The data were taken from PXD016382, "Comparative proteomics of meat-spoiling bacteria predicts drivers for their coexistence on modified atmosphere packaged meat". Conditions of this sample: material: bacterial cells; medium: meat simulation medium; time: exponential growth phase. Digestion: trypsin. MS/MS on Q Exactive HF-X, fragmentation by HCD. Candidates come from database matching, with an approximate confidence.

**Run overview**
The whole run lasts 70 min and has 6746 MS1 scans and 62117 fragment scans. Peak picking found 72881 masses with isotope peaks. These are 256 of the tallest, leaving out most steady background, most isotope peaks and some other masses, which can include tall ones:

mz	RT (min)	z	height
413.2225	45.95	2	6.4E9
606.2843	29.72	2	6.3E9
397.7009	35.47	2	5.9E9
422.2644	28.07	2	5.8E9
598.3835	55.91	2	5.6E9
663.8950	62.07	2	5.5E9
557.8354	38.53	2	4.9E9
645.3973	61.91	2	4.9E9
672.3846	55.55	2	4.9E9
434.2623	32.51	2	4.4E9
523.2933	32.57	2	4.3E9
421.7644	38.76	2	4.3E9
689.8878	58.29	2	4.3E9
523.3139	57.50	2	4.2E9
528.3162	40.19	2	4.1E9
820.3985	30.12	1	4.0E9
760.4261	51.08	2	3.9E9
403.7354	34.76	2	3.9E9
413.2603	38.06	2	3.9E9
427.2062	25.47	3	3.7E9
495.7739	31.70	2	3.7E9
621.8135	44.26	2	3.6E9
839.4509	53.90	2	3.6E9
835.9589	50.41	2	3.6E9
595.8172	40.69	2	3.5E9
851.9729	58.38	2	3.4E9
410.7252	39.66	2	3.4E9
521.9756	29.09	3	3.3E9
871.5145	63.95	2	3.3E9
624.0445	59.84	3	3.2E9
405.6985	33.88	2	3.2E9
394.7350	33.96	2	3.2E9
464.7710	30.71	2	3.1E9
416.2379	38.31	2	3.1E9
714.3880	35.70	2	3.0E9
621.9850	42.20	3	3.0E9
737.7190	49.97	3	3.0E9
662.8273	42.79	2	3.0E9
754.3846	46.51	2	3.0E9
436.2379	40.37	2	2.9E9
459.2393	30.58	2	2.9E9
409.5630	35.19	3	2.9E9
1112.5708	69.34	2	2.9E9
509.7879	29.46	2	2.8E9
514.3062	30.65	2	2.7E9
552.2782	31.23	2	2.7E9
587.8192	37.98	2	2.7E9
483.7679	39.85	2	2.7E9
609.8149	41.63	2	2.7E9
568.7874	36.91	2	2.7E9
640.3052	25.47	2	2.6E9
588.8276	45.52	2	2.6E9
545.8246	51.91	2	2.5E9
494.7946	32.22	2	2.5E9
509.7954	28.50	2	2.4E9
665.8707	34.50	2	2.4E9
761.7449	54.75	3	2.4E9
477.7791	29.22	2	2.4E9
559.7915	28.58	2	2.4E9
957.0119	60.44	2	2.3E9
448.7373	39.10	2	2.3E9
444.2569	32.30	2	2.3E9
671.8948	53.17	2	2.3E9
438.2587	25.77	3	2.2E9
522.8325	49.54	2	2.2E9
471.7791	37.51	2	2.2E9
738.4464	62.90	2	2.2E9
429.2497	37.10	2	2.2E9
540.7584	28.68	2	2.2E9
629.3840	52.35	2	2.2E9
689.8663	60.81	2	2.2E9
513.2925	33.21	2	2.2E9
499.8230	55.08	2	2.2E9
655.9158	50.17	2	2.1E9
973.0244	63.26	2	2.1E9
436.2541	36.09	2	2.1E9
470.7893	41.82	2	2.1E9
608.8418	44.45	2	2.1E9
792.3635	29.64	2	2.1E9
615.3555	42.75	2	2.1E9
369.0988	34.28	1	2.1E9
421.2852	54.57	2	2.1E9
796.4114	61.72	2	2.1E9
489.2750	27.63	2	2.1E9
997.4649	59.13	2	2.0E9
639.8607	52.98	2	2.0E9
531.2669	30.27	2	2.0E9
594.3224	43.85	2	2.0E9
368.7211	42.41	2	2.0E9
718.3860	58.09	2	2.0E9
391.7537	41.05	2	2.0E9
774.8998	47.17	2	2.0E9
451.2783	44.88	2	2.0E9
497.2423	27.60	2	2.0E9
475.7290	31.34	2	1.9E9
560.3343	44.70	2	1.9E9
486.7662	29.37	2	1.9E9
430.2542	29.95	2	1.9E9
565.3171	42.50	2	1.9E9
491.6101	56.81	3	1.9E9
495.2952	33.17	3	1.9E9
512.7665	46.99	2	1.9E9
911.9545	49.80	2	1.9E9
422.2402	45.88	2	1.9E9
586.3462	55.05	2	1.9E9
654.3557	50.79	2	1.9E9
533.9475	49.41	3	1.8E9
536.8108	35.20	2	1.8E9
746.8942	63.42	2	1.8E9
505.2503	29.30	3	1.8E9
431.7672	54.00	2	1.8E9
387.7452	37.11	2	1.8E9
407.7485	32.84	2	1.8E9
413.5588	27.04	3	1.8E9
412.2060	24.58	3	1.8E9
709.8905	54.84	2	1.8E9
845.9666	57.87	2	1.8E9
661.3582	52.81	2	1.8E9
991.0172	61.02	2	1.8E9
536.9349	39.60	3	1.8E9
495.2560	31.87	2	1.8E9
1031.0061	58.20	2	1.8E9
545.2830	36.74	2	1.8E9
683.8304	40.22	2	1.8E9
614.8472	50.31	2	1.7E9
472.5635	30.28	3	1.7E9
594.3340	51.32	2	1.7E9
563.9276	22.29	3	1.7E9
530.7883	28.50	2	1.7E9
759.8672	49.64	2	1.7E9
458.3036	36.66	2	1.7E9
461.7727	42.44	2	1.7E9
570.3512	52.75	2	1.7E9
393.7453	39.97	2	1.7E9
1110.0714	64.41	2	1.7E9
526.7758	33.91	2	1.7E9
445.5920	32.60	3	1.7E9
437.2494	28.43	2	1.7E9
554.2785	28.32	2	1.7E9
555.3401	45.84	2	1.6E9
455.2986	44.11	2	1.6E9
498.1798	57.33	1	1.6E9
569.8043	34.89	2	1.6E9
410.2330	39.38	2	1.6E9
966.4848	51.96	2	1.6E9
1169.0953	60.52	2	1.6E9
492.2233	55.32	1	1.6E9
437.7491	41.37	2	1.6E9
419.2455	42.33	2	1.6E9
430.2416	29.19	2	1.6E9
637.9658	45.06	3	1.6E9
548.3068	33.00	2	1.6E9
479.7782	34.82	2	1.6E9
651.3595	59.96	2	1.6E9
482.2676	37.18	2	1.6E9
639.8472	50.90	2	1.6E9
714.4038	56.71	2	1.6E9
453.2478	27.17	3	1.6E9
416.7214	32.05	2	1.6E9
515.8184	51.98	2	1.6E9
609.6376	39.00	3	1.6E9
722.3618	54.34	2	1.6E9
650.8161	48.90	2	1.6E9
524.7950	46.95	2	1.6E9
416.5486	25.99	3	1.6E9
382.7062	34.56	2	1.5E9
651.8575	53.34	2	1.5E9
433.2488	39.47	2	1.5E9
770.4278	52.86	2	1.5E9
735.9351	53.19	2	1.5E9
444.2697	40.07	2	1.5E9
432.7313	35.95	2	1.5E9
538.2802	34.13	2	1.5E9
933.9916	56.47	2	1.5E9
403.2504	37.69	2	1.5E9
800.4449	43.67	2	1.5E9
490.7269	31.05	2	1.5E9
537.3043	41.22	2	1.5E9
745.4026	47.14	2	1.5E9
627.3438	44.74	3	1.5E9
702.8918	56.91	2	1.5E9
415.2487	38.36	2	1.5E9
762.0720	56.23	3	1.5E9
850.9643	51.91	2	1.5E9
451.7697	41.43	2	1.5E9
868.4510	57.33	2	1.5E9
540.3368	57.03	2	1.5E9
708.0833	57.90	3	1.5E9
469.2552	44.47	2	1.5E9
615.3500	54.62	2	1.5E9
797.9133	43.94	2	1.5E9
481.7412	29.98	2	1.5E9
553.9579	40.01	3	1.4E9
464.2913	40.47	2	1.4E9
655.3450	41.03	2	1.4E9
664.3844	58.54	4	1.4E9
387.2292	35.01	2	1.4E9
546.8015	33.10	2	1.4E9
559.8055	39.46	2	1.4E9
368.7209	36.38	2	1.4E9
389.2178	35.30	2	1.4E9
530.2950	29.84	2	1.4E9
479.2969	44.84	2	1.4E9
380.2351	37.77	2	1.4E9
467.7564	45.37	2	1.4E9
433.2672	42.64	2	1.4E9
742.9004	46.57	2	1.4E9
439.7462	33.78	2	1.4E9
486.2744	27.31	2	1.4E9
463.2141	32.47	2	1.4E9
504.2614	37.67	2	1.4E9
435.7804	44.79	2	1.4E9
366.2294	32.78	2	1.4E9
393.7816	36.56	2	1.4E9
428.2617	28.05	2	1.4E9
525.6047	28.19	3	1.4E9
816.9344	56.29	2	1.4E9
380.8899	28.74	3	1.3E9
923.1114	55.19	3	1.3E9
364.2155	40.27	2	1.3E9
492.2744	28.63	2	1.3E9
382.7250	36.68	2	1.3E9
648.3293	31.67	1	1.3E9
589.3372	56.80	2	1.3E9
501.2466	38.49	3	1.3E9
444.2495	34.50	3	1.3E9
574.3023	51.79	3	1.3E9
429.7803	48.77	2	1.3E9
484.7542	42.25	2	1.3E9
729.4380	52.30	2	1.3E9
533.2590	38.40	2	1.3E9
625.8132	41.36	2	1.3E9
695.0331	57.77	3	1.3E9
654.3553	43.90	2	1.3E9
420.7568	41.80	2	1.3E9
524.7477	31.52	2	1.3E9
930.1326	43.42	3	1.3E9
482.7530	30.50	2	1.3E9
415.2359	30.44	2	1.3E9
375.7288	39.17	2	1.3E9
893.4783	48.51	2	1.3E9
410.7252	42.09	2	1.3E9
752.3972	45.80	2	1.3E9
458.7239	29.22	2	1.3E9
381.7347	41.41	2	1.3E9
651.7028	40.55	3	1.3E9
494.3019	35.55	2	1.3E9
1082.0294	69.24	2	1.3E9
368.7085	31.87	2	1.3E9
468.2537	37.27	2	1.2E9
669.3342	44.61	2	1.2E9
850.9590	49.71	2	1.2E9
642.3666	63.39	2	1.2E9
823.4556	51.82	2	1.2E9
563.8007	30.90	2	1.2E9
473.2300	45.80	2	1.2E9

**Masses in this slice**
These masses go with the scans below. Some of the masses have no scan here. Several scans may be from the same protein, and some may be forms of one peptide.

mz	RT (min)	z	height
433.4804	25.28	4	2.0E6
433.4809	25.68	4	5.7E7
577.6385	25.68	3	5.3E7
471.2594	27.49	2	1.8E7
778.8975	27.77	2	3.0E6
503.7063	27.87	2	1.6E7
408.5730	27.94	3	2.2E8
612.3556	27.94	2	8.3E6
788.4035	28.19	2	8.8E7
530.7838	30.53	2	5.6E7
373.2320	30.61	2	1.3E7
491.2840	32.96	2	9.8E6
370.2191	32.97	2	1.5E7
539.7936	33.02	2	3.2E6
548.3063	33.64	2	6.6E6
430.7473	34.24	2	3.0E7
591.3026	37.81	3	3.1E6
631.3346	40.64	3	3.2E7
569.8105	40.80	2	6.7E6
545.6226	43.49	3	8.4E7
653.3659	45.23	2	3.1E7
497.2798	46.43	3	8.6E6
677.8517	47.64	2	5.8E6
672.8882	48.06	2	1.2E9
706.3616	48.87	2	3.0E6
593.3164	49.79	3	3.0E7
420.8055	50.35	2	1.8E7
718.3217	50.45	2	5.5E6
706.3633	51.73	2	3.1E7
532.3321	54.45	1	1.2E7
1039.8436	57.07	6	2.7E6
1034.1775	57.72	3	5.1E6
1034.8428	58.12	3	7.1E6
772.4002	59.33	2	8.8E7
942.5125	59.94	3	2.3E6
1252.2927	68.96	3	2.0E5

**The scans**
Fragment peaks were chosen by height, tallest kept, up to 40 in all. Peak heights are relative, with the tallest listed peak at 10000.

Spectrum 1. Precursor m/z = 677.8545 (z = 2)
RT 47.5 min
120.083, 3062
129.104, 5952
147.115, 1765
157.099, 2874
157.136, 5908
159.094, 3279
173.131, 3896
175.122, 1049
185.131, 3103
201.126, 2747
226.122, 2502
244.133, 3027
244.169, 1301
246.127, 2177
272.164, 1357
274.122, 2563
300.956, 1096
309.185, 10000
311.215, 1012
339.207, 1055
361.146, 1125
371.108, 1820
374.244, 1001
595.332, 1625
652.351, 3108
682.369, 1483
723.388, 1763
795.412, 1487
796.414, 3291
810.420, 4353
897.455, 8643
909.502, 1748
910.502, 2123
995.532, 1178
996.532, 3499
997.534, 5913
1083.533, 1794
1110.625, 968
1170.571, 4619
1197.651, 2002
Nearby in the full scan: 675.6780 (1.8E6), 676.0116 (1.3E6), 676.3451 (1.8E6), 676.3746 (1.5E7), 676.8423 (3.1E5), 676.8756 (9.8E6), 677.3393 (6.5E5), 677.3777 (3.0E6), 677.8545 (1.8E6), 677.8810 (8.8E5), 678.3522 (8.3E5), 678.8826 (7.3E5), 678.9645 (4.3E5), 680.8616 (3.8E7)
Best candidate: AISWSSAGSLGYR
Conf.: 99%
Fragment assignments: a2 = 157.136, imm. W = 159.094, y1 = 175.122, b2 = 185.131, a3 = 244.169, b3 = 272.164, y5 = 595.332, y6 = 652.351, y7 = 723.388, y8 = 810.420, y9 = 897.455, y10 = 1083.533, y11 = 1170.571

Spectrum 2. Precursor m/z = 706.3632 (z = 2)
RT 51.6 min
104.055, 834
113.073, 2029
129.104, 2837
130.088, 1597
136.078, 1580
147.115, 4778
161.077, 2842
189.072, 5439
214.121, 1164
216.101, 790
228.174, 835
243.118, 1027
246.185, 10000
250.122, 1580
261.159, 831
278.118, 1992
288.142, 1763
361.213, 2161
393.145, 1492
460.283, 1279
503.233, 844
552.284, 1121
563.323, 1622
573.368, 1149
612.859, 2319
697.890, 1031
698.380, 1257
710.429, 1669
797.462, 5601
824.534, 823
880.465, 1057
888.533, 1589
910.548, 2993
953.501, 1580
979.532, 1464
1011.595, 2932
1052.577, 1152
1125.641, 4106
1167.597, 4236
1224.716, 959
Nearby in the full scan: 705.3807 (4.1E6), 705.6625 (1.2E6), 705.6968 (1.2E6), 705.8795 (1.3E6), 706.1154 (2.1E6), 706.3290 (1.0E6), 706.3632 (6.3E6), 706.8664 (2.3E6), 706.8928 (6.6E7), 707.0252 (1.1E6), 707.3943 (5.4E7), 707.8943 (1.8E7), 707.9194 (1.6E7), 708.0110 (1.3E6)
Best candidate: NYDMPIIM[Oxidation]VTAK
Conf.: 85%
Fragment assignments: imm. M = 104.055, y1-NH3 = 130.088, imm. Y = 136.078, y1 = 147.115, a2 = 250.122, b2 = 278.118, b3 = 393.145, y8 = 888.533

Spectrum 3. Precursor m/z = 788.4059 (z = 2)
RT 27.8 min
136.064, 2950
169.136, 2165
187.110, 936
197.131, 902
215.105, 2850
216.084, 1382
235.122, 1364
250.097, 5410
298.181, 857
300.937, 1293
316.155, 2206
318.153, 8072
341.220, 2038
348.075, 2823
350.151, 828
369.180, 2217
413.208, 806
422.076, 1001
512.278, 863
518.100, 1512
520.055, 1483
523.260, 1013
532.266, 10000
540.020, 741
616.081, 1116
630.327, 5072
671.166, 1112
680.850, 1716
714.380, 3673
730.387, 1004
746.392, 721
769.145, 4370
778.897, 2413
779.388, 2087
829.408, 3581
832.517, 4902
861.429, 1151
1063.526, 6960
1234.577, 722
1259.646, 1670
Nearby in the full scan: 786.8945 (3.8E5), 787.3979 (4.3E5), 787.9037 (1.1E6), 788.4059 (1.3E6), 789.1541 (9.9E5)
Best candidate: DVTPVPHN[Deamidated]GC[Carbamidomethyl]RPPK with an M+1 precursor
Conf.: 90%
Fragment assignments: internal PV-CO = 169.136, a2 = 187.110, internal PV = 197.131, b2 = 215.105, internal PH = 235.122, internal VTP = 298.181, b3 = 316.155, y3 = 341.220, internal PHN[Deamidated] = 350.151, b4 = 413.208, b5 = 512.278, y9++ = 532.266, y11++ = 630.327, y12++ = 680.850, y6 = 714.380, y13++ = 730.387, b7 = 746.392, p-H2O++ = 778.897, p-NH3++ = 779.388, y7 = 829.408, y9 = 1063.526, b11 = 1234.577, y11 = 1259.646

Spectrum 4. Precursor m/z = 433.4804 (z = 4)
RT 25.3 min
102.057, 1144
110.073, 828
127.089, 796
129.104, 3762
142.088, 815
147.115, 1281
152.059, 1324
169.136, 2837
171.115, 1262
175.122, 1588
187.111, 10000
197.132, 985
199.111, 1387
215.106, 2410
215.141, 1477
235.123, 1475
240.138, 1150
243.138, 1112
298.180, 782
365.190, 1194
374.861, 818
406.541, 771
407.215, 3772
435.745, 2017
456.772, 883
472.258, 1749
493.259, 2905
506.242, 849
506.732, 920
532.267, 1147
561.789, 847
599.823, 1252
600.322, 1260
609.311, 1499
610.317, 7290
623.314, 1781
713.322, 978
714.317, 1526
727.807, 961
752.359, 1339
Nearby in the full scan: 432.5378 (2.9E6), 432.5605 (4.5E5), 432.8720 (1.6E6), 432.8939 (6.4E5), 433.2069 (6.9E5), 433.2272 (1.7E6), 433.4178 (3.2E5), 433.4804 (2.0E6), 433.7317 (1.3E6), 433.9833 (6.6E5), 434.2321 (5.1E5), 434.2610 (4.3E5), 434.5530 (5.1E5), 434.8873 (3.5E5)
Best candidate: DVTPVPHN[Deamidated]GC[Carbamidomethyl]RPPKR
Conf.: 90%
Fragment assignments: imm. H = 110.073, internal PV-CO = 169.136, internal TP-CO = 171.115, y1 = 175.122, a2 = 187.111, internal PV = 197.132, internal TP = 199.111, b2 = 215.106, internal PH = 235.123, internal VTP = 298.180, y9+++ = 374.861, y10+++ = 407.215, y7++ = 435.745, y8++ = 493.259, y9++ = 561.789, y10++ = 610.317

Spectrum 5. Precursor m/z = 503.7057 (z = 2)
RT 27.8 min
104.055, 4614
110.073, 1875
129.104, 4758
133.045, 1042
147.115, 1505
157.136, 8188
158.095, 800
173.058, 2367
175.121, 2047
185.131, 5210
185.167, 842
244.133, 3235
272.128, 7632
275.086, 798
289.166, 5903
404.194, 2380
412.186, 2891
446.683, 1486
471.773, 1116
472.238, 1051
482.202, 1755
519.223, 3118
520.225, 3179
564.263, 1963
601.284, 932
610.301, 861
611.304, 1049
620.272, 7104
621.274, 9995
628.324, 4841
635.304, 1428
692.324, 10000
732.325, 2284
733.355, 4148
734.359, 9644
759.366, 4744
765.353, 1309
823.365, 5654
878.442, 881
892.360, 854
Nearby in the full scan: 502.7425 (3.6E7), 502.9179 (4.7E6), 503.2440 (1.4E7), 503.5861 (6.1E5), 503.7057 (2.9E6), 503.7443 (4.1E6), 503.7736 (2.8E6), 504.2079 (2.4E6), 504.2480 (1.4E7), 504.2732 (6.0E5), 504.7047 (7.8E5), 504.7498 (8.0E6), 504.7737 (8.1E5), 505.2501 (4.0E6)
Best candidate: [Carbamyl]-AC[Carbamidomethyl]MEHGMK
Conf.: 40%
Fragment assignments: imm. M = 104.055, imm. H = 110.073, y1-H2O = 129.104, imm. C(cam) = 133.045, y1 = 147.115, b2 = 275.086, y7++ = 446.683, y4 = 472.238, y5 = 601.284, y6 = 732.325, y7 = 892.360

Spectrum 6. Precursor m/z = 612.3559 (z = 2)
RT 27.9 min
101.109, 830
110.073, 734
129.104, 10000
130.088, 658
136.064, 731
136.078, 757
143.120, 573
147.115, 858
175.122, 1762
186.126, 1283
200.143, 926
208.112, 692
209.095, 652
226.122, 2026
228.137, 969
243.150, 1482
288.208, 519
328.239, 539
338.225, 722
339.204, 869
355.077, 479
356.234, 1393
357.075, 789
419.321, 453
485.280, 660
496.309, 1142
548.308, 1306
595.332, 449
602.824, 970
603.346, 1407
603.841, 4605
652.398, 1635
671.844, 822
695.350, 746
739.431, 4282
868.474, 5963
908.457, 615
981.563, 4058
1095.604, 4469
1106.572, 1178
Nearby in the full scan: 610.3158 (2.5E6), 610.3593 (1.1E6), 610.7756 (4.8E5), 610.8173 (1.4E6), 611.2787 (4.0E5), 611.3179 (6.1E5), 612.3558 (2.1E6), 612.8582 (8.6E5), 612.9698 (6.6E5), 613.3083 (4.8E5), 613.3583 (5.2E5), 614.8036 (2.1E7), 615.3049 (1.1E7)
Best candidate: KNIESGVAHIR
Conf.: 99%
Fragment assignments: a1 = 101.109, imm. H = 110.073, y1 = 175.122, internal NI-CO = 200.143, b2-NH3 = 226.122, internal NI = 228.137, b2 = 243.150, y2 = 288.208, a3 = 328.239, b3-H2O = 338.225, b3-NH3 = 339.204, b3 = 356.234, b4 = 485.280, y4 = 496.309, y10++ = 548.308, p-H2O++ = 603.346, p-NH3++ = 603.841, y6 = 652.398, y7 = 739.431, y8 = 868.474, y9 = 981.563, y10 = 1095.604

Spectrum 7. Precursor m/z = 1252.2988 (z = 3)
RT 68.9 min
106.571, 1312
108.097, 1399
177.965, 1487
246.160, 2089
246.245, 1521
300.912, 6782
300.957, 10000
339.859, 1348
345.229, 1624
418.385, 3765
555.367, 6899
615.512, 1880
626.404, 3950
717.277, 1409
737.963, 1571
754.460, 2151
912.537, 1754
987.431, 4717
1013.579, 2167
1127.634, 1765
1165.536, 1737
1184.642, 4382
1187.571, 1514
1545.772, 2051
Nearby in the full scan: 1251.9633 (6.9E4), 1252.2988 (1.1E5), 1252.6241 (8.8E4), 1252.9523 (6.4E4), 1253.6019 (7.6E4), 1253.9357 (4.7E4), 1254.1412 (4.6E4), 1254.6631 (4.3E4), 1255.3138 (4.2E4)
Best candidate: no confident match

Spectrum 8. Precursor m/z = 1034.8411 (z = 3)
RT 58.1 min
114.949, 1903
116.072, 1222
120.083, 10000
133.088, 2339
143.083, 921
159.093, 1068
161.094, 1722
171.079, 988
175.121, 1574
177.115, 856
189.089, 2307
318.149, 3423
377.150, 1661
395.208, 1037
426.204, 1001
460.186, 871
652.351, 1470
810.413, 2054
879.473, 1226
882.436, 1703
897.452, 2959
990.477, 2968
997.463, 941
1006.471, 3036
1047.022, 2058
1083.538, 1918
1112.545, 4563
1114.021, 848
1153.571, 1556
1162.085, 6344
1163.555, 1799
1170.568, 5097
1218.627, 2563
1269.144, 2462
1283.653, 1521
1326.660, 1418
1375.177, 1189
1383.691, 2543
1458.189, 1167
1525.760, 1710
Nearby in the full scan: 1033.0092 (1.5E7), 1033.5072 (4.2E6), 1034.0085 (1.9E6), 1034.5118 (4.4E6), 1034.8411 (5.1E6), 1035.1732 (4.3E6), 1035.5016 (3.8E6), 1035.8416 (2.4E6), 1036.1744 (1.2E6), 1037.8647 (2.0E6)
Best candidate: STFNN[Deamidated]TIVMITDTHGNAISWSSAGSLGYR with an M+1 precursor
Conf.: 80%
Close rivals: STFN[Deamidated]NTIVMITDTHGNAISWSSAGSLGYR with an M+1 precursor, 10%
Fragment assignments for the first candidate: imm. F = 120.083, imm. W = 159.093, a2 = 161.094, b2-H2O = 171.079, y1 = 175.121, b2 = 189.089, b3-H2O = 318.149, internal FNN[Deamidated] = 377.150, y3 = 395.208, y6 = 652.351, y8 = 810.413, y17++ = 882.436, y9 = 897.452, y19++ = 990.477, y20++ = 1047.022, y10 = 1083.538, y21++ = 1112.545, y22-NH3++ = 1153.571, y22++ = 1162.085, y11 = 1170.568, y23++ = 1218.627, y24++ = 1269.144, y12 = 1283.653, y25++ = 1326.660, y26-NH3++ = 1375.177, y26++ = 1383.691, y15 = 1525.760

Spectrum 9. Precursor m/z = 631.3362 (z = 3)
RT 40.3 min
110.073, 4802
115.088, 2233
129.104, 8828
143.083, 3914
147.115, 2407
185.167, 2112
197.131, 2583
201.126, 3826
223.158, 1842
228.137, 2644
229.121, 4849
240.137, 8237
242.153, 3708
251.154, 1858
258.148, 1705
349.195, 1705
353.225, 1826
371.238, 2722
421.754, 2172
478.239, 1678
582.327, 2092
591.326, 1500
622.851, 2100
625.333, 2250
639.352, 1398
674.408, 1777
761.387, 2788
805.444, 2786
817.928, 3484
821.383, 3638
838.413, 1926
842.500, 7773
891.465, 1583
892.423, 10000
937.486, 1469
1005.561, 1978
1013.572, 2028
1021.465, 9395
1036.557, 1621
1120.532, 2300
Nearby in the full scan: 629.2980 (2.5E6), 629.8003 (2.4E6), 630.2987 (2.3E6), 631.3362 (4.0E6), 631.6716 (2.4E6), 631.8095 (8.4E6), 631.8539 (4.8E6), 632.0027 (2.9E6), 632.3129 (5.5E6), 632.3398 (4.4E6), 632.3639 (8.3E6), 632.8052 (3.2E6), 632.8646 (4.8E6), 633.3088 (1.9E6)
Best candidate: EKIEDNPSHPAWLVTR
Conf.: 90%
Fragment assignments: imm. H = 110.073, b2-H2O = 240.137, b2 = 258.148, b3-H2O = 353.225, b3 = 371.238, y7++ = 421.754, y10++ = 582.327, p-H2O+++ = 625.333, y11++ = 639.352, y5 = 674.408, y13++ = 761.387, y14++ = 817.928, y7 = 842.500

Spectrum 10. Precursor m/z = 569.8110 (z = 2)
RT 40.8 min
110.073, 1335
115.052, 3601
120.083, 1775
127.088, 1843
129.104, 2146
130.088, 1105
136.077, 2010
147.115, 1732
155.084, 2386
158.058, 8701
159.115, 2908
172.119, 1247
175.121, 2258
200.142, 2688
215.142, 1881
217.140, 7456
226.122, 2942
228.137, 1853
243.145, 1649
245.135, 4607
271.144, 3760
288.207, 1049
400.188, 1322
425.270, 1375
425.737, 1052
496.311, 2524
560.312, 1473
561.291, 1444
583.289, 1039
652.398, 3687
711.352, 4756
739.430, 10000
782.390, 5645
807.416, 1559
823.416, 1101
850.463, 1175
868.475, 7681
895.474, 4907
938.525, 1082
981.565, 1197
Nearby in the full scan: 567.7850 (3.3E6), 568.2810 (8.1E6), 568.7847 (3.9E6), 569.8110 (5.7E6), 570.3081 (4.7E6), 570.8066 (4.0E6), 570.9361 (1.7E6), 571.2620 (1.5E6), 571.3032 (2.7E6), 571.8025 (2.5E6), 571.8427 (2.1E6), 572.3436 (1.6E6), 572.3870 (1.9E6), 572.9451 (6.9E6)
Compared with scan 6, the neutral mass is about 85.09 Da lighter. The peaks in common include scan 6's y1, y2, y4, y6, y7, y8 and y9. Moved by the same mass: that scan's b2 to 158.058 (b1 here), b3 to 271.144 (b2 here), b4 to 400.188 (b3 here).
Best candidate: [Carbamyl]-NIESGVAHIR
Conf.: 85%
Fragment assignments: imm. H = 110.073, b1 = 158.058, y1 = 175.121, internal GVA = 228.137, a2 = 243.145, b2 = 271.144, y2 = 288.207, b3 = 400.188, y3 = 425.270, y8-H2O++ = 425.737, y4 = 496.311, p-NH3++ = 561.291, y6 = 652.398, y7 = 739.430, y8-H2O = 850.463, y8 = 868.475, y9 = 981.565

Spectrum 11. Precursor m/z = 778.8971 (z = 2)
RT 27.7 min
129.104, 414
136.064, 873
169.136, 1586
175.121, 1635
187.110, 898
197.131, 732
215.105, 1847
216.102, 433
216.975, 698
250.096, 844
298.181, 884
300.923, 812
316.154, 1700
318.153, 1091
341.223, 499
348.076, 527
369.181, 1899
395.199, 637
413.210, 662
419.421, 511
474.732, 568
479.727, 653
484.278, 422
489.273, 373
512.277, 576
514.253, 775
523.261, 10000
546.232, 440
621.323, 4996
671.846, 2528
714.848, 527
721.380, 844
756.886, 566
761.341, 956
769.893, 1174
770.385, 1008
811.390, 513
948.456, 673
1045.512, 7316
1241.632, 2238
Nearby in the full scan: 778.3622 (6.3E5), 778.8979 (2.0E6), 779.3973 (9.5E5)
Relative to scan 4, this peptide measures about 174.11 Da lighter. Recurring here: that scan's b2. Shifted by that mass, divided by the ion's charge: that scan's y9++ to 474.732 (y8++ here), y10++ to 523.261 (y9++ here).
Best candidate: DVTPVPHN[Ammonia-loss]GC[Carbamidomethyl]RPPK
Conf.: 70%
Fragment assignments: y1-H2O = 129.104, internal PV-CO = 169.136, a2 = 187.110, internal PV = 197.131, b2 = 215.105, internal VTP = 298.181, b3 = 316.154, y3 = 341.223, b4-H2O = 395.199, b4 = 413.210, y8++ = 474.732, b5 = 512.277, y9++ = 523.261, y11++ = 621.323, y12++ = 671.846, y13++ = 721.380, p-H2O++ = 769.893, p-NH3++ = 770.385, y7 = 811.390, y8 = 948.456, y9 = 1045.512, y11 = 1241.632

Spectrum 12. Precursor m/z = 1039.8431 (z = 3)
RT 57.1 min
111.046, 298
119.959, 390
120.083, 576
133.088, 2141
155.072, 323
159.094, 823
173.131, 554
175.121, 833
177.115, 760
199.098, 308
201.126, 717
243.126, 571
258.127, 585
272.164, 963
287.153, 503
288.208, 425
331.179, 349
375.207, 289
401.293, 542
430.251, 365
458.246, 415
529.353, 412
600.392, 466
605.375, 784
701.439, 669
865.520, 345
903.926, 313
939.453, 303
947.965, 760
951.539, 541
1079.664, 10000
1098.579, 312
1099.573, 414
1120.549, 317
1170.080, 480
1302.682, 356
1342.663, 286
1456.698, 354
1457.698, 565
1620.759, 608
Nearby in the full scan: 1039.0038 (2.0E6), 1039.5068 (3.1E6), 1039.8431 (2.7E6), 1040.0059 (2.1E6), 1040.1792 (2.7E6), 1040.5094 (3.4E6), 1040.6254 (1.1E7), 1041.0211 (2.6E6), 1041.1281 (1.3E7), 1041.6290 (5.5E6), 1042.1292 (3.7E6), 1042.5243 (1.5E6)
Best candidate: unassigned

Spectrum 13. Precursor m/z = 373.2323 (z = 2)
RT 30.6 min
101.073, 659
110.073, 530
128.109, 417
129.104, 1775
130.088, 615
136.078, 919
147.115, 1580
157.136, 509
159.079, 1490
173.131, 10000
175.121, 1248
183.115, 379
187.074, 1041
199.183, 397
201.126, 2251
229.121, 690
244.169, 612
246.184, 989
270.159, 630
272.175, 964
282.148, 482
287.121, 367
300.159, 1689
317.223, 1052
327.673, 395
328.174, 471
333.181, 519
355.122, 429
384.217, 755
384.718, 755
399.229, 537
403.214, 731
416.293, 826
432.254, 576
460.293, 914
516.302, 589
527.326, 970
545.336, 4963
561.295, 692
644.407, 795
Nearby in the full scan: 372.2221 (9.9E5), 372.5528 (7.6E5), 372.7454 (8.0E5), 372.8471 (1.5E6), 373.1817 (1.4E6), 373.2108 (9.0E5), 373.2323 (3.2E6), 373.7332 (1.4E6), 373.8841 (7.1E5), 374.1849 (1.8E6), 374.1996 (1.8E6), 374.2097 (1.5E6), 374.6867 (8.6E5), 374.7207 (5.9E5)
Best candidate: TVEVAVK
Conf.: 99%
Fragment assignments: y1-H2O = 129.104, y1-NH3 = 130.088, y1 = 147.115, a2 = 173.131, b2-H2O = 183.115, b2 = 201.126, internal VE = 229.121, y2 = 246.184, internal EVA-H2O = 282.148, internal EVA = 300.159, y3 = 317.223, internal VEVA = 399.229, y4 = 416.293, y5-H2O = 527.326, y5 = 545.336, y6 = 644.407

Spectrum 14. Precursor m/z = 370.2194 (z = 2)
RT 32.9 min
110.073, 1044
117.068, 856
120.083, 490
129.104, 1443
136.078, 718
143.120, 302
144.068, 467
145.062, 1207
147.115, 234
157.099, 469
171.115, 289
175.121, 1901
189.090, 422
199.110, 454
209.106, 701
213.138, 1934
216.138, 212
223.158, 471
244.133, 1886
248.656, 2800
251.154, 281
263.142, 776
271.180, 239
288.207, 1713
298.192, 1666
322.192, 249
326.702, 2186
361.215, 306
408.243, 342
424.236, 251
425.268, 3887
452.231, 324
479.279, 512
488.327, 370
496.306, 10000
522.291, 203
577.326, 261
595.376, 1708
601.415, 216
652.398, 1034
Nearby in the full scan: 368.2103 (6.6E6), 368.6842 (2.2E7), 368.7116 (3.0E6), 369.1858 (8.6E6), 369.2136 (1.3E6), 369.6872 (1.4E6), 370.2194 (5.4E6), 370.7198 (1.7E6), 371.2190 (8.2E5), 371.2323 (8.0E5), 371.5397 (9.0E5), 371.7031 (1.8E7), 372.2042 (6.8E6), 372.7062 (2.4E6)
Relative to scan 6, the neutral mass is about 484.27 Da lighter. Shared peaks include that scan's y1, y2, y4 and y6.
Best candidate: SGVAHIR
Conf.: 99%
Fragment assignments: imm. H = 110.073, a2 = 117.068, internal GV-CO = 129.104, internal VA-CO = 143.120, b2 = 145.062, internal GV = 157.099, internal VA = 171.115, y1 = 175.121, internal AH = 209.106, a3 = 216.138, internal HI-CO = 223.158, b3 = 244.133, y4++ = 248.656, internal HI = 251.154, y2-NH3 = 271.180, y2 = 288.207, y5++ = 298.192, internal AHI = 322.192, y6++ = 326.702, p-H2O++ = 361.215, y3-NH3 = 408.243, a5 = 424.236, y3 = 425.268, b5 = 452.231, y4-NH3 = 479.279, y4 = 496.306, y5 = 595.376, y6 = 652.398

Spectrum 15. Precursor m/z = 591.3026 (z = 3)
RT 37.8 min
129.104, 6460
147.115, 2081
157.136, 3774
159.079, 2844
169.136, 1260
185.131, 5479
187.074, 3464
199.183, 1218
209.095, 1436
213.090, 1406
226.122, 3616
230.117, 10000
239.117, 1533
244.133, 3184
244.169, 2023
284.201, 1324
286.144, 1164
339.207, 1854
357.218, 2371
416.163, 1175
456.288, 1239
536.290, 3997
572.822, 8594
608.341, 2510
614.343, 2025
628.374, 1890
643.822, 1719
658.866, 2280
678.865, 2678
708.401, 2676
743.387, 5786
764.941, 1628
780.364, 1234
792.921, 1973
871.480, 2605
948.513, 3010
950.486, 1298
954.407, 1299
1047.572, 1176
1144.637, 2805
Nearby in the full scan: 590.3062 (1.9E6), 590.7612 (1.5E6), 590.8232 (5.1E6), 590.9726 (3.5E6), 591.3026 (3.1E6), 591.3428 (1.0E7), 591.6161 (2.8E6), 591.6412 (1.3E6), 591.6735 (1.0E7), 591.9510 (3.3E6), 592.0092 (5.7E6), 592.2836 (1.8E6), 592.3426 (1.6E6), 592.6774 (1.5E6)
Best candidate: no peptide assigned

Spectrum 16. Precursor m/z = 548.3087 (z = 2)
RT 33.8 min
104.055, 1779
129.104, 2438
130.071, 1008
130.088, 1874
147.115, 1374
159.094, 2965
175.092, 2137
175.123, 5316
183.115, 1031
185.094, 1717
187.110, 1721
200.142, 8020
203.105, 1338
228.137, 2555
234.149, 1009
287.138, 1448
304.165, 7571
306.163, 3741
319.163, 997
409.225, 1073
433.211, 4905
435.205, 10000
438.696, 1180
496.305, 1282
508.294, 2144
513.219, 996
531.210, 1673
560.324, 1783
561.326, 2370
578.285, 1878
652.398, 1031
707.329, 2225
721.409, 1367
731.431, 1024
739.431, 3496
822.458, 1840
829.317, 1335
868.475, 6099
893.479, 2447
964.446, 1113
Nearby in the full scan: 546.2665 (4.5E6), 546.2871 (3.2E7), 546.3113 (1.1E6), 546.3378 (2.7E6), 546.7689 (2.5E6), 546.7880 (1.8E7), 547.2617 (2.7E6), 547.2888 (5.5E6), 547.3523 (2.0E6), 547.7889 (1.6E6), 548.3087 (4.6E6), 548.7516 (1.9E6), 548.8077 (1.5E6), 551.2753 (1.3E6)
Against scan 10, this peptide measures about 43.00 Da lighter. The peaks in common include that scan's y1, y4, y6, y7 and y8. Moved by the same mass: scan 10's b2 to 228.137.
Best candidate: NIESGVAHIR
Conf.: 90%
Fragment assignments: y1 = 175.123, a2 = 200.142, b2 = 228.137, y4 = 496.305, y6 = 652.398, y7 = 739.431, y8 = 868.475
Apparently also in the isolation window: TTATNVVAYR (2+), giving b2 = 203.105, y3 = 409.225, y4 = 508.294, y6 = 721.409, y7 = 822.458

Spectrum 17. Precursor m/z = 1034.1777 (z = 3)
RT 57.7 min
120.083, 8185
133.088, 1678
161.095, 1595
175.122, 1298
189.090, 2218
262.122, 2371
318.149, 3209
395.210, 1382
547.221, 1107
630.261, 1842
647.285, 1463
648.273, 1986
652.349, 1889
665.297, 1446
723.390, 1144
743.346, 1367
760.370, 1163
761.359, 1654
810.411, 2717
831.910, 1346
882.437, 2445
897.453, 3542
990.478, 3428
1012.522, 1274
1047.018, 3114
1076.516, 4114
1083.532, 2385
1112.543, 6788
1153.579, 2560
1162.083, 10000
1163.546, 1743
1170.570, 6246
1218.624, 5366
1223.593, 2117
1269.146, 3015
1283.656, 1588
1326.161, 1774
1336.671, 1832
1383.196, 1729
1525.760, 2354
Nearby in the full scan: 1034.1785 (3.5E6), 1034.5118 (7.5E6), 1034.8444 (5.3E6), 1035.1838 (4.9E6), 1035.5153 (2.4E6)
Relative to scan 1, this peptide measures about 1745.82 Da heavier. Recurring here: scan 1's y1, y6, y7, y8, y9, y10 and y11.
Best candidate: STFNNTIVMITDTHGNAISWSSAGSLGYR
Conf.: 99%
Fragment assignments: imm. F = 120.083, a2 = 161.095, y1 = 175.122, b2 = 189.090, internal FN = 262.122, b3-H2O = 318.149, y3 = 395.210, b5-NH3 = 547.221, b6-H2O = 647.285, b6-NH3 = 648.273, y6 = 652.349, b6 = 665.297, y7 = 723.390, b7-H2O = 760.370, b7-NH3 = 761.359, y8 = 810.411, y16++ = 831.910, y17++ = 882.437, y9 = 897.453, y19++ = 990.478, y20++ = 1047.018, y10 = 1083.532, y21++ = 1112.543, y22++ = 1162.083, y11 = 1170.570, y23++ = 1218.624, y24++ = 1269.146, y12 = 1283.656, y25++ = 1326.161, y13-H2O = 1336.671, y26++ = 1383.196, y15 = 1525.760

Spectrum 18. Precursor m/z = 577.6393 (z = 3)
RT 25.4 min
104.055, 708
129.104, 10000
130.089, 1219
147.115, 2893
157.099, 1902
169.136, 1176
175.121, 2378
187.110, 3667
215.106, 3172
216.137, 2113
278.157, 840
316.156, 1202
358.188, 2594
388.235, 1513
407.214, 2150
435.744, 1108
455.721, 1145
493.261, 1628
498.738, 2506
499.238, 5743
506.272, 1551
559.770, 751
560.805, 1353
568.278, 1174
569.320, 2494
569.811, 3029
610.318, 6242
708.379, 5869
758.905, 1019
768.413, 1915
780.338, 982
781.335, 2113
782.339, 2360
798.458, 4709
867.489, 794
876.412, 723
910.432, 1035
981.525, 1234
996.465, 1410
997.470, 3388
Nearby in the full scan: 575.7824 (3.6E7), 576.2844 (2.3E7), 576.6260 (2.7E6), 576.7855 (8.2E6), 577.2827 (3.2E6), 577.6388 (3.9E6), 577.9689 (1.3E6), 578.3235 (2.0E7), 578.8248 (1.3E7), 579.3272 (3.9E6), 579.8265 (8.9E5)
The same neutral mass as scan 4, in a different charge state and at about the same time. The peaks in common include that scan's b2, y1, y7++, y8++ and y10++.
Best candidate: DVTPVPHN[Deamidated]GC[Carbamidomethyl]RPPKR
Conf.: 90%
Fragment assignments: y1 = 175.121, a2 = 187.110, b2 = 215.106, b3 = 316.156, y7++ = 435.744, y8++ = 493.261, y13+++ = 506.272, y10++ = 610.318, y12++ = 708.379, y13++ = 758.905

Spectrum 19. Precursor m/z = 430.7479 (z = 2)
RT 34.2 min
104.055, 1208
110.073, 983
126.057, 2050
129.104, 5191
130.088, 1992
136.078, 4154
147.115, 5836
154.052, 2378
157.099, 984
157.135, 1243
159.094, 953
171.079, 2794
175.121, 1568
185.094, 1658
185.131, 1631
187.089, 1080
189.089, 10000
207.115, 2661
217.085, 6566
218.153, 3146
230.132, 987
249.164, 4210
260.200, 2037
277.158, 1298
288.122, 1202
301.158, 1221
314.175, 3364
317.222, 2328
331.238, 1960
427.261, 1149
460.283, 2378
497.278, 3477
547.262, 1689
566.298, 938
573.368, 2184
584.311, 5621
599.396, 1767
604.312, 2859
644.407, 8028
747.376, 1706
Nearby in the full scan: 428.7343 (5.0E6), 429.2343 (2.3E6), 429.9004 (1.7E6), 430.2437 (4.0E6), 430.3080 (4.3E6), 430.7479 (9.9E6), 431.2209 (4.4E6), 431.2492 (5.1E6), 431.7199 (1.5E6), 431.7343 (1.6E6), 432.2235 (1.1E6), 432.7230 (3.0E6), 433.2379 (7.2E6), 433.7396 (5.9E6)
Best candidate: SEAIEIAK
Conf.: 99%
Fragment assignments: y1-H2O = 129.104, y1-NH3 = 130.088, y1 = 147.115, a2 = 189.089, b2 = 217.085, y2 = 218.153, b3 = 288.122, internal EAI = 314.175, y3 = 331.238, internal AIEI = 427.261, y4 = 460.283, y5 = 573.368, y6 = 644.407

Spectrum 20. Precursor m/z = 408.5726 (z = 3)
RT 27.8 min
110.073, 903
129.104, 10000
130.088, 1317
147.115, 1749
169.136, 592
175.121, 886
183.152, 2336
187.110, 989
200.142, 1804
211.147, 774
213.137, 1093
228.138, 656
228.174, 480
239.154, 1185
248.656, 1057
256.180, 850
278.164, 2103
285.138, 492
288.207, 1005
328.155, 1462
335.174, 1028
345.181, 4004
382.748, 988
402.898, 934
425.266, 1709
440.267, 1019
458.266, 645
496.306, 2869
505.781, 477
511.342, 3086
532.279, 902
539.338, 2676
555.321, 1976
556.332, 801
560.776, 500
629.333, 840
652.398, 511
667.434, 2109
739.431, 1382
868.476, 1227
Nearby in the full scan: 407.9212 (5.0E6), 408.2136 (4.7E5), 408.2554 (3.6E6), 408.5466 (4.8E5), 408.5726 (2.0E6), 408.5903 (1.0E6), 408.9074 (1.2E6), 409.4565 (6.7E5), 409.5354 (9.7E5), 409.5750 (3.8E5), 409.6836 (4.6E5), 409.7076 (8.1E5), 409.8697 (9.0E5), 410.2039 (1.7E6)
The same neutral mass as scan 6, in a different charge state and at about the same time. Recurring here: that scan's y1, y2, y4, y6, y7 and y8.
Best candidate: KNIESGVAHIR
Conf.: 99%
Fragment assignments: imm. H = 110.073, y1 = 175.121, y3++ = 213.137, internal GVA = 228.138, y4++ = 248.656, y2 = 288.207, p-NH3+++ = 402.898, y3 = 425.266, y4 = 496.306, b6 = 629.333, y6 = 652.398, y7 = 739.431, y8 = 868.476

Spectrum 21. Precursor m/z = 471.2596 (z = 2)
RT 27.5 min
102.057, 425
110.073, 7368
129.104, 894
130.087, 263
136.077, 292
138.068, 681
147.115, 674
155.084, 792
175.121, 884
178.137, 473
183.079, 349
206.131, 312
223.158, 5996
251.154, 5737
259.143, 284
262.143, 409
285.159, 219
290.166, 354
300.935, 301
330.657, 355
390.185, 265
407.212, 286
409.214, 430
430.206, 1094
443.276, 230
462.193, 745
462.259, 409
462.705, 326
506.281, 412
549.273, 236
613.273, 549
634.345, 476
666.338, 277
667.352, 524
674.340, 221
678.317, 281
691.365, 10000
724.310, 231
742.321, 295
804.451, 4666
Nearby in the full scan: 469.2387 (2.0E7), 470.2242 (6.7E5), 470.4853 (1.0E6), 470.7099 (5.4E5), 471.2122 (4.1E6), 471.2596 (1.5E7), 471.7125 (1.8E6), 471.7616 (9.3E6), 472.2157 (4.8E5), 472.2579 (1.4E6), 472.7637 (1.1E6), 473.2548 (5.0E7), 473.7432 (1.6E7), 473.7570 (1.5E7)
Best candidate: HLGQVMTR
Conf.: 85%
Close rivals: HIGQVMTR, 15%
The I/L forms fit the peaks equally well.
Fragment assignments for the first candidate: imm. H = 110.073, y1 = 175.121, a2 = 223.158, b2 = 251.154, y2-NH3 = 259.143, internal GQV = 285.159, b3-H2O = 290.166, y3-NH3 = 390.185, y3 = 407.212, p-H2O++ = 462.259, y4 = 506.281, y5 = 634.345, y6-NH3 = 674.340, y6 = 691.365, y7 = 804.451

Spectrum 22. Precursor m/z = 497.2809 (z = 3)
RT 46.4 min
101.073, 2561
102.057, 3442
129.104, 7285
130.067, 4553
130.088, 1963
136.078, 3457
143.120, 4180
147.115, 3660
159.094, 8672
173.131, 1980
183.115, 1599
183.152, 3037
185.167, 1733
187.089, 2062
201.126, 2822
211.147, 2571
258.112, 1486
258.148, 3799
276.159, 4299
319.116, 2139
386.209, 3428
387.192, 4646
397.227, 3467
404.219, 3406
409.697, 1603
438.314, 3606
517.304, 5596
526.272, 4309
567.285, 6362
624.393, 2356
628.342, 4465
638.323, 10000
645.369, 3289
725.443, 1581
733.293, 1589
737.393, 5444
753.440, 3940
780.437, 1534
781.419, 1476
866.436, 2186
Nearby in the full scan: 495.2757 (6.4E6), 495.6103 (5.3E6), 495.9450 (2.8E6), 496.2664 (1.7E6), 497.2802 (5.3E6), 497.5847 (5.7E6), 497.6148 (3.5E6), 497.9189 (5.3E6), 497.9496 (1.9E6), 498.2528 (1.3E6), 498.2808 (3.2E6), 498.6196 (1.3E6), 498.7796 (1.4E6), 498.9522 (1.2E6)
Best candidate: KVPIWEVAYQEK
Conf.: 99%
Fragment assignments: imm. Q = 101.073, imm. E = 102.057, y1-H2O = 129.104, y1-NH3 = 130.088, imm. Y = 136.078, y1 = 147.115, imm. W = 159.094, b2-NH3 = 211.147, internal QE = 258.112, y2-H2O = 258.148, y2 = 276.159, y3-H2O = 386.209, y3-NH3 = 387.192, internal PIW = 397.227, y3 = 404.219, b4 = 438.314, internal PIWE = 526.272, y4 = 567.285, b5 = 624.393, y5 = 638.323, a6 = 725.443, y6 = 737.393, b6 = 753.440, y7 = 866.436

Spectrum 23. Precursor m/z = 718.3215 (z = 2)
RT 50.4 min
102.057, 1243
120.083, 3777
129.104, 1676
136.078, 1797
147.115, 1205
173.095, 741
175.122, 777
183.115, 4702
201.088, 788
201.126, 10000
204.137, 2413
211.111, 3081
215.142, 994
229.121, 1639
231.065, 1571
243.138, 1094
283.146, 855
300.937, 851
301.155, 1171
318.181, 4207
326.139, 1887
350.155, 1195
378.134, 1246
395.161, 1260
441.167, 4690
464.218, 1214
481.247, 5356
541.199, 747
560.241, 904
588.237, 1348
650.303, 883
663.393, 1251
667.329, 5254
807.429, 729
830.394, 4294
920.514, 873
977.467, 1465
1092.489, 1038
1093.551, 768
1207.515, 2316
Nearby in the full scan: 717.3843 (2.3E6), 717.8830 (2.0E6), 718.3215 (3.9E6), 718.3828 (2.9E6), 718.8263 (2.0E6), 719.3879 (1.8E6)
Best candidate: EVDDFYWYNGK
Conf.: 99%
Fragment assignments: a1 = 102.057, imm. F = 120.083, y1-H2O = 129.104, imm. Y = 136.078, y1 = 147.115, a2 = 201.126, y2 = 204.137, b2-H2O = 211.111, b2 = 229.121, internal DD = 231.065, y3-NH3 = 301.155, y3 = 318.181, b3-H2O = 326.139, internal YW = 350.155, internal DDF = 378.134, b4-H2O = 441.167, y4-NH3 = 464.218, y4 = 481.247, internal DDFY = 541.199, b5-H2O = 588.237, y5-NH3 = 650.303, y5 = 667.329, y6 = 830.394, y7 = 977.467, y8 = 1092.489, y9 = 1207.515

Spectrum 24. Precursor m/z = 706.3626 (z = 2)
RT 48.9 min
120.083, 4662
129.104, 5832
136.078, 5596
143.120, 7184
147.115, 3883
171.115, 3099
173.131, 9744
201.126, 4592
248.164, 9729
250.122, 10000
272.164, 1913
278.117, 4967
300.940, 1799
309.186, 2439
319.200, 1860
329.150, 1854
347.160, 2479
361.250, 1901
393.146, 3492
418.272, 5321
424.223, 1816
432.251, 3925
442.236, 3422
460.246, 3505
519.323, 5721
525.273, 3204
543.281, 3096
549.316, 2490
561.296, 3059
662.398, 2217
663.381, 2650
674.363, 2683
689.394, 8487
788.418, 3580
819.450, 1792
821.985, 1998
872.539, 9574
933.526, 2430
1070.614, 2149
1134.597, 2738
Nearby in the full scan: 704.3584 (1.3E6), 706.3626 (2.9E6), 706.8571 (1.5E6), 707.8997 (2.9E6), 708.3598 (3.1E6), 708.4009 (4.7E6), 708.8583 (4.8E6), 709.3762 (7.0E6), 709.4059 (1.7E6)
Same precursor as scan 2, but 3 min earlier. A modification may sit on another residue here, which would move the fragments between the two sites. Shared peaks include scan 2's b2, b3 and y1.
Best candidate: NYDM[Oxidation]PIIMVTAK
Conf.: 99%
Fragment assignments: y1-H2O = 129.104, imm. Y = 136.078, y1 = 147.115, y2-NH3 = 201.126, a2 = 250.122, internal VTA = 272.164, b2 = 278.117, y3 = 319.200, b3 = 393.146, y4 = 418.272, y5 = 549.316, y6 = 662.398, p-CH4SO++ = 674.363, y8 = 872.539, y10 = 1134.597

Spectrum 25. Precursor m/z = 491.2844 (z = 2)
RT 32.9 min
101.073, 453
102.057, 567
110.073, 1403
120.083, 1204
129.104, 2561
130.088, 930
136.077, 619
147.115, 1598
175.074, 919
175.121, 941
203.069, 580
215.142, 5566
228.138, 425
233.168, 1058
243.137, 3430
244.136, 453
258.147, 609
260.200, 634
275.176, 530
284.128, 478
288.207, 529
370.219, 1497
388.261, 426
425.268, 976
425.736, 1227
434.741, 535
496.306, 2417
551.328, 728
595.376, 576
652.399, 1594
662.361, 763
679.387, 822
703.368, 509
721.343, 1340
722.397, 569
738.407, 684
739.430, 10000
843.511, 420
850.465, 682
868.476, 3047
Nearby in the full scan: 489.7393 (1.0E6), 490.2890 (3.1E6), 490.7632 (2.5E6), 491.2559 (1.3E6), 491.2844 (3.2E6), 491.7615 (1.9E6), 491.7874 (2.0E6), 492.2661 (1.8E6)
Against scan 16, the neutral mass is about 114.05 Da lighter. Shared peaks include scan 16's y1, y4, y6, y7 and y8.
Best candidate: IESGVAHIR
Conf.: 99%
Fragment assignments: imm. E = 102.057, imm. H = 110.073, y1 = 175.121, a2 = 215.142, internal GVA = 228.138, b2 = 243.137, y2 = 288.207, y7++ = 370.219, y3 = 425.268, y8-H2O++ = 425.736, y8++ = 434.741, y4 = 496.306, y5 = 595.376, y6 = 652.399, y7 = 739.430, y8-H2O = 850.465, y8 = 868.476

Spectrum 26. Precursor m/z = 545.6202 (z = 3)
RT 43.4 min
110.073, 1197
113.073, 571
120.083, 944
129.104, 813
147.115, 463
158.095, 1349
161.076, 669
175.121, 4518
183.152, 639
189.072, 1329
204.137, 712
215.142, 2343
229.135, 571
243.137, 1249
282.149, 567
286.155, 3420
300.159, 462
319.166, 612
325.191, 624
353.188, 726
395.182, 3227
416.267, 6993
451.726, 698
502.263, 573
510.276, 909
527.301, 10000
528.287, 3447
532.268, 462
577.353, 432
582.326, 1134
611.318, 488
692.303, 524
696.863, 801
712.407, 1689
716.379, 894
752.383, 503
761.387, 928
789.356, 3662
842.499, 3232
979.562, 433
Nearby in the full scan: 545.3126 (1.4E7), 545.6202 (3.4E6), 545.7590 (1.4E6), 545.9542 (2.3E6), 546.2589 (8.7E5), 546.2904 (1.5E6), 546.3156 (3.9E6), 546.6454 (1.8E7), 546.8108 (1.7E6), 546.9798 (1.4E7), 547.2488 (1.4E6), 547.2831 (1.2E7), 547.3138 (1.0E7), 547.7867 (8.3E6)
Compared with scan 9, this peptide measures about 257.15 Da lighter. The peaks in common include that scan's y7, y10++ and y13++.
Best candidate: IEDNPSHPAWLVTR
Conf.: 90%
Fragment assignments: imm. H = 110.073, y1-NH3 = 158.095, y1 = 175.121, a2 = 215.142, b2 = 243.137, y10++ = 582.326, y12++ = 696.863, y13-H2O++ = 752.383, y13++ = 761.387, y7 = 842.499, y8 = 979.562

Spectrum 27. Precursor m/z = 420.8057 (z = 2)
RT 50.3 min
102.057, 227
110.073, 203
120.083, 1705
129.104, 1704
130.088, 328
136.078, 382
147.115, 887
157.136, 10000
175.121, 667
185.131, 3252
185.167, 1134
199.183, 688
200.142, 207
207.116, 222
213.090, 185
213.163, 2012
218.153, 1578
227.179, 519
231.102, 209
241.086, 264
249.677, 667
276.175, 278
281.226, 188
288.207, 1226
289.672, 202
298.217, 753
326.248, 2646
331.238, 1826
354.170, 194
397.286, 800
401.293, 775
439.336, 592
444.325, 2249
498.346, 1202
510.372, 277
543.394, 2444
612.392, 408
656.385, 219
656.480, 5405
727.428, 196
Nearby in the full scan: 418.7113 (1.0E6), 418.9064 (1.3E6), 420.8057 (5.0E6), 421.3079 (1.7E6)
Best candidate: AIIVIIAK
Conf.: 99%
Fragment assignments: y1-H2O = 129.104, y1-NH3 = 130.088, y1 = 147.115, a2 = 157.136, b2 = 185.131, internal IV-CO = 185.167, internal II-CO = 199.183, y2-H2O = 200.142, internal IV = 213.163, y2 = 218.153, internal II = 227.179, b3 = 298.217, internal IIV = 326.248, y3 = 331.238, b4 = 397.286, internal IIVI = 439.336, y4 = 444.325, b5 = 510.372, y5 = 543.394, y6 = 656.480

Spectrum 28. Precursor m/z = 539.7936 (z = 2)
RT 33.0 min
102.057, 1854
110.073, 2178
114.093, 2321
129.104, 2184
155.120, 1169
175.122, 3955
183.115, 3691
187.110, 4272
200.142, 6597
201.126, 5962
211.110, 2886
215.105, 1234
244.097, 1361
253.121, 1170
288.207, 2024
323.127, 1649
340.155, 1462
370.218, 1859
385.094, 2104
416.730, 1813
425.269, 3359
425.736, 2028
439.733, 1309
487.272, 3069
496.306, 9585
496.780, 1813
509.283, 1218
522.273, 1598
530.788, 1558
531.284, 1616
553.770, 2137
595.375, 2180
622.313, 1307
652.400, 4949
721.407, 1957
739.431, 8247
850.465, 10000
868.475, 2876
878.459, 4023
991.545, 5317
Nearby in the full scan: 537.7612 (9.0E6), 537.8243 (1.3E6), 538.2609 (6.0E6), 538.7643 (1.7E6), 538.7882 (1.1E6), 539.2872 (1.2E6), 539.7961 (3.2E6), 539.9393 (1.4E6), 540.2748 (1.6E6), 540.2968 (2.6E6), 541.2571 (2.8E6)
Compared with scan 16, this peptide measures about 17.03 Da lighter. The peaks in common include that scan's y1, y4, y6, y7 and y8. Shifted by that mass: scan 16's b2 to 211.110.
Best candidate: N[Ammonia-loss]IESGVAHIR
Conf.: 75%
Fragment assignments: imm. E = 102.057, imm. H = 110.073, y1 = 175.122, a2 = 183.115, b2 = 211.110, y2 = 288.207, b3-NH3 = 323.127, b3 = 340.155, y7++ = 370.218, y3 = 425.269, y8-H2O++ = 425.736, y4 = 496.306, p-H2O++ = 530.788, p-NH3++ = 531.284, y5 = 595.375, y6 = 652.400, y7 = 739.431, y8-H2O = 850.465, y8 = 868.475

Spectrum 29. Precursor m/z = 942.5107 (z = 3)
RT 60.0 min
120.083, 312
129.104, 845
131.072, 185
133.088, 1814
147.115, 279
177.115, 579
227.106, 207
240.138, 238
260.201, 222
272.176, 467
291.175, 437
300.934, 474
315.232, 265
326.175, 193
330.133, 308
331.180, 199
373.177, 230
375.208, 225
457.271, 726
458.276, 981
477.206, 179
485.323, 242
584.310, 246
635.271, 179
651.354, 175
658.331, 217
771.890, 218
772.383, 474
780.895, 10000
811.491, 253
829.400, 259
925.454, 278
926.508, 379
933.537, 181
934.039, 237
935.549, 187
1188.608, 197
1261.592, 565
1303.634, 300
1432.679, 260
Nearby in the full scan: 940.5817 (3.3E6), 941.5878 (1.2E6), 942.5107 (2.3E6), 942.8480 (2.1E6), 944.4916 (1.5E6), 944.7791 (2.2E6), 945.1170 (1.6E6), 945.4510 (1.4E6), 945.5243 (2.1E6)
Best candidate: not identified

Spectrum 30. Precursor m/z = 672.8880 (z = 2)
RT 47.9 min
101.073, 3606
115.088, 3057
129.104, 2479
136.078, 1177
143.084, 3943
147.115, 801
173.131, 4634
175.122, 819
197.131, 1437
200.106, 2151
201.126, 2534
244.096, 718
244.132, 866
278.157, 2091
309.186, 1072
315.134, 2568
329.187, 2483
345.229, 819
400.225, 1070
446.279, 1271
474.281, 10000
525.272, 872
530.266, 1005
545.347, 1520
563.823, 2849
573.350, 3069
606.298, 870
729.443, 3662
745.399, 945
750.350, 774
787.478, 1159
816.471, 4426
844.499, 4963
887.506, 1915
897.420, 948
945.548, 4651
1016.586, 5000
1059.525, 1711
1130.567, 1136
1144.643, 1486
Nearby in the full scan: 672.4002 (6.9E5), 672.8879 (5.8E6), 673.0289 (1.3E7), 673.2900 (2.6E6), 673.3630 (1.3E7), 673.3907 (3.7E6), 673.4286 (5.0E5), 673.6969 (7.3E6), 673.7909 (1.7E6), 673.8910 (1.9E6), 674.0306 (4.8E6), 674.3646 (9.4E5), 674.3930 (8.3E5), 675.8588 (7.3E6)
Best candidate: SLQATGLEVTGIR
Conf.: 99%
Fragment assignments: imm. Q = 101.073, a2 = 173.131, y1 = 175.122, b2 = 201.126, b3 = 329.187, y3 = 345.229, b4 = 400.225, y4 = 446.279, y5 = 545.347, y11-H2O++ = 563.823, y7 = 787.478, y8 = 844.499, y9 = 945.548, y10 = 1016.586, y11 = 1144.643
Apparently also in the isolation window: AAGDPIKGYEGAASGVVPVMK (3+), giving b2 = 143.084, y1 = 147.115, b3 = 200.106, y2 = 278.157, b4 = 315.134, y4 = 474.281, b6 = 525.272, y5 = 573.350, y7 = 729.443, y8 = 816.471, b11 = 1059.525, b12 = 1130.567

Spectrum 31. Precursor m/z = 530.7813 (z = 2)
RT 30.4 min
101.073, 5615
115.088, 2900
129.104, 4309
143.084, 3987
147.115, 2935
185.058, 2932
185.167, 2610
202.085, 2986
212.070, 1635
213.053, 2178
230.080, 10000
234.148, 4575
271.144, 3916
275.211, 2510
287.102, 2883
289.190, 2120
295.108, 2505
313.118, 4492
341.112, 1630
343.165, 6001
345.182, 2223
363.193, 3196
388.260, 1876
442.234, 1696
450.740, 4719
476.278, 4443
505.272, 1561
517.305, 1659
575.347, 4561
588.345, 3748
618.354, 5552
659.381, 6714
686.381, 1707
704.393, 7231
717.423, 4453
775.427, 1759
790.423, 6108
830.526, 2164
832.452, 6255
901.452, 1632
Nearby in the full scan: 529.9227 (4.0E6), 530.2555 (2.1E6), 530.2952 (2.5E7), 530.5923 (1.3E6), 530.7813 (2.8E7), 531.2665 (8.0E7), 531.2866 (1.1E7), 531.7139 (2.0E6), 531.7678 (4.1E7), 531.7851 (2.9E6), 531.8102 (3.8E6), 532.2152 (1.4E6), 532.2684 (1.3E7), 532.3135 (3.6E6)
Best candidate: AAQMAAEVAAK
Conf.: 99%
Fragment assignments: imm. Q = 101.073, a2 = 115.088, y1-H2O = 129.104, b2 = 143.084, y1 = 147.115, b3 = 271.144, y3 = 289.190, y4 = 388.260, y9-H2O++ = 450.740, y5 = 517.305, y6 = 588.345, y7 = 659.381, y8 = 790.423, y9-NH3 = 901.452

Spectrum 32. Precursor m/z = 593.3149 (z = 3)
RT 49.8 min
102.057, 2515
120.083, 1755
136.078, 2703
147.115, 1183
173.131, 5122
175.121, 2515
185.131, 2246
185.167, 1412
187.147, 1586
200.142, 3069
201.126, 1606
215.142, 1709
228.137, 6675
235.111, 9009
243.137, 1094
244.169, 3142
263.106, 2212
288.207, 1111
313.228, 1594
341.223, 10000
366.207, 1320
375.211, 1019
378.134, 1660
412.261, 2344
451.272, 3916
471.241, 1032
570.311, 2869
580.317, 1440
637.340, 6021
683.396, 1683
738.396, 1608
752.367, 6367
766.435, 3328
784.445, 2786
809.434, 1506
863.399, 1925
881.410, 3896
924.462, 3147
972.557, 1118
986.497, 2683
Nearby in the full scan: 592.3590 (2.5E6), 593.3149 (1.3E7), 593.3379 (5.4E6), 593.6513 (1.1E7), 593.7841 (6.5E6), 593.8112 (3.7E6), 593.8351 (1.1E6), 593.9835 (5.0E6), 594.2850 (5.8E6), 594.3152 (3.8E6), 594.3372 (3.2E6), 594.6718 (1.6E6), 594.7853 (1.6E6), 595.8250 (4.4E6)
Best candidate: LGYHVITLEDGEYIR
Conf.: 99%
Fragment assignments: imm. E = 102.057, imm. Y = 136.078, y1 = 175.121, y2 = 288.207, y3 = 451.272, b4 = 471.241, b5 = 570.311, y4 = 580.317, y5 = 637.340, b6 = 683.396, y6 = 752.367, b7-H2O = 766.435, b7 = 784.445, y7-H2O = 863.399, y7 = 881.410
Apparently also in the isolation window: DFDATVYMPK (2+), giving y1 = 147.115, y2 = 244.169, b2 = 263.106, y3 = 375.211, b3 = 378.134, y6 = 738.396, y7 = 809.434, y8 = 924.462

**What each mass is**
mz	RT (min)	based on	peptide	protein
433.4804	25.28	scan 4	DVTPVPHN[Deamidated]GC[Carbamidomethyl]RPPKR	rpsK
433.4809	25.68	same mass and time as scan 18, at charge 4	DVTPVPHN[Deamidated]GC[Carbamidomethyl]RPPKR	rpsK
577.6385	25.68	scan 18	DVTPVPHN[Deamidated]GC[Carbamidomethyl]RPPKR	rpsK
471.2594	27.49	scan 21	HLGQVMTR	yycF
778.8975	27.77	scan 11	DVTPVPHN[Ammonia-loss]GC[Carbamidomethyl]RPPK (uncertain)	rpsK, if the peptide is right
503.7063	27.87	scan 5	[Carbamyl]-AC[Carbamidomethyl]MEHGMK (only a guess)	rpsK, if the peptide is right
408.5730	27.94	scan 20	KNIESGVAHIR	rpsK
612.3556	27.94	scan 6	KNIESGVAHIR	rpsK
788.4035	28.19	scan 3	DVTPVPHN[Deamidated]GC[Carbamidomethyl]RPPK with an M+1 precursor	rpsK
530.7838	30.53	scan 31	AAQMAAEVAAK	rpsK
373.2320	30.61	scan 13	TVEVAVK	rpsK
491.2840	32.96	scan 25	IESGVAHIR	rpsK
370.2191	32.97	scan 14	SGVAHIR	rpsK
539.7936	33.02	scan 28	N[Ammonia-loss]IESGVAHIR (uncertain)	rpsK, if the peptide is right
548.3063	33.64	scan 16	NIESGVAHIR	rpsK
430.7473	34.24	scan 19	SEAIEIAK	Cell wall elongation regulator TseB-like domain-containing protein (A0A2R8A120)
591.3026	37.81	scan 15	unlabelled	-
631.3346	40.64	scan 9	EKIEDNPSHPAWLVTR	yycF
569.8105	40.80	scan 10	[Carbamyl]-NIESGVAHIR	rpsK
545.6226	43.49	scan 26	IEDNPSHPAWLVTR	yycF
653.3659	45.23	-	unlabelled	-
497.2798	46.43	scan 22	KVPIWEVAYQEK	Cell wall elongation regulator TseB-like domain-containing protein (A0A2R8A120)
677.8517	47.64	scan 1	AISWSSAGSLGYR	rpsK
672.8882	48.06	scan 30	SLQATGLEVTGIR	rpsK
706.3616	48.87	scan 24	NYDM[Oxidation]PIIMVTAK	yycF
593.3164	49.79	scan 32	LGYHVITLEDGEYIR	Cell wall elongation regulator TseB-like domain-containing protein (A0A2R8A120)
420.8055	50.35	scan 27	AIIVIIAK	Cell wall elongation regulator TseB-like domain-containing protein (A0A2R8A120)
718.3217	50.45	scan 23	EVDDFYWYNGK	Cell wall elongation regulator TseB-like domain-containing protein (A0A2R8A120)
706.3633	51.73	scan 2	NYDMPIIM[Oxidation]VTAK	yycF
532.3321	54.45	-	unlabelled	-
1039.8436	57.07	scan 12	unlabelled	-
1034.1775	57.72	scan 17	STFNNTIVMITDTHGNAISWSSAGSLGYR	rpsK
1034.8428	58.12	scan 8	STFNN[Deamidated]TIVMITDTHGNAISWSSAGSLGYR with an M+1 precursor (uncertain)	rpsK
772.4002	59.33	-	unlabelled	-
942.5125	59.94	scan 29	unlabelled	-
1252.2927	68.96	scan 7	unlabelled	-

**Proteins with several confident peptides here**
- Scans 1, 3, 4, 6, 8, 10, 13, 14, 16, 17, 18, 20, 25, 30 and 31: 11 peptides of Small ribosomal subunit protein uS11 (rpsK, A0A2R7ZU41). These scans cover residues 14-53, 62-72, 81-87 and 99-126 of its 129 residues. Scans 5, 11 and 28 may belong here too.
- Scans 2, 9, 21, 24 and 26: 4 peptides of Transcriptional regulatory protein WalR (yycF, A0AAW8RC08). These scans cover residues 70-81, 172-179 and 207-222 of its 235 residues.
- Scans 19, 22, 23, 27 and 32: 5 peptides of Cell wall elongation regulator TseB-like domain-containing protein (CKN69_10400, A0A2R8A120). These scans cover residues 36-43, 50-60, 75-82, 124-135 and 139-153 of its 158 residues.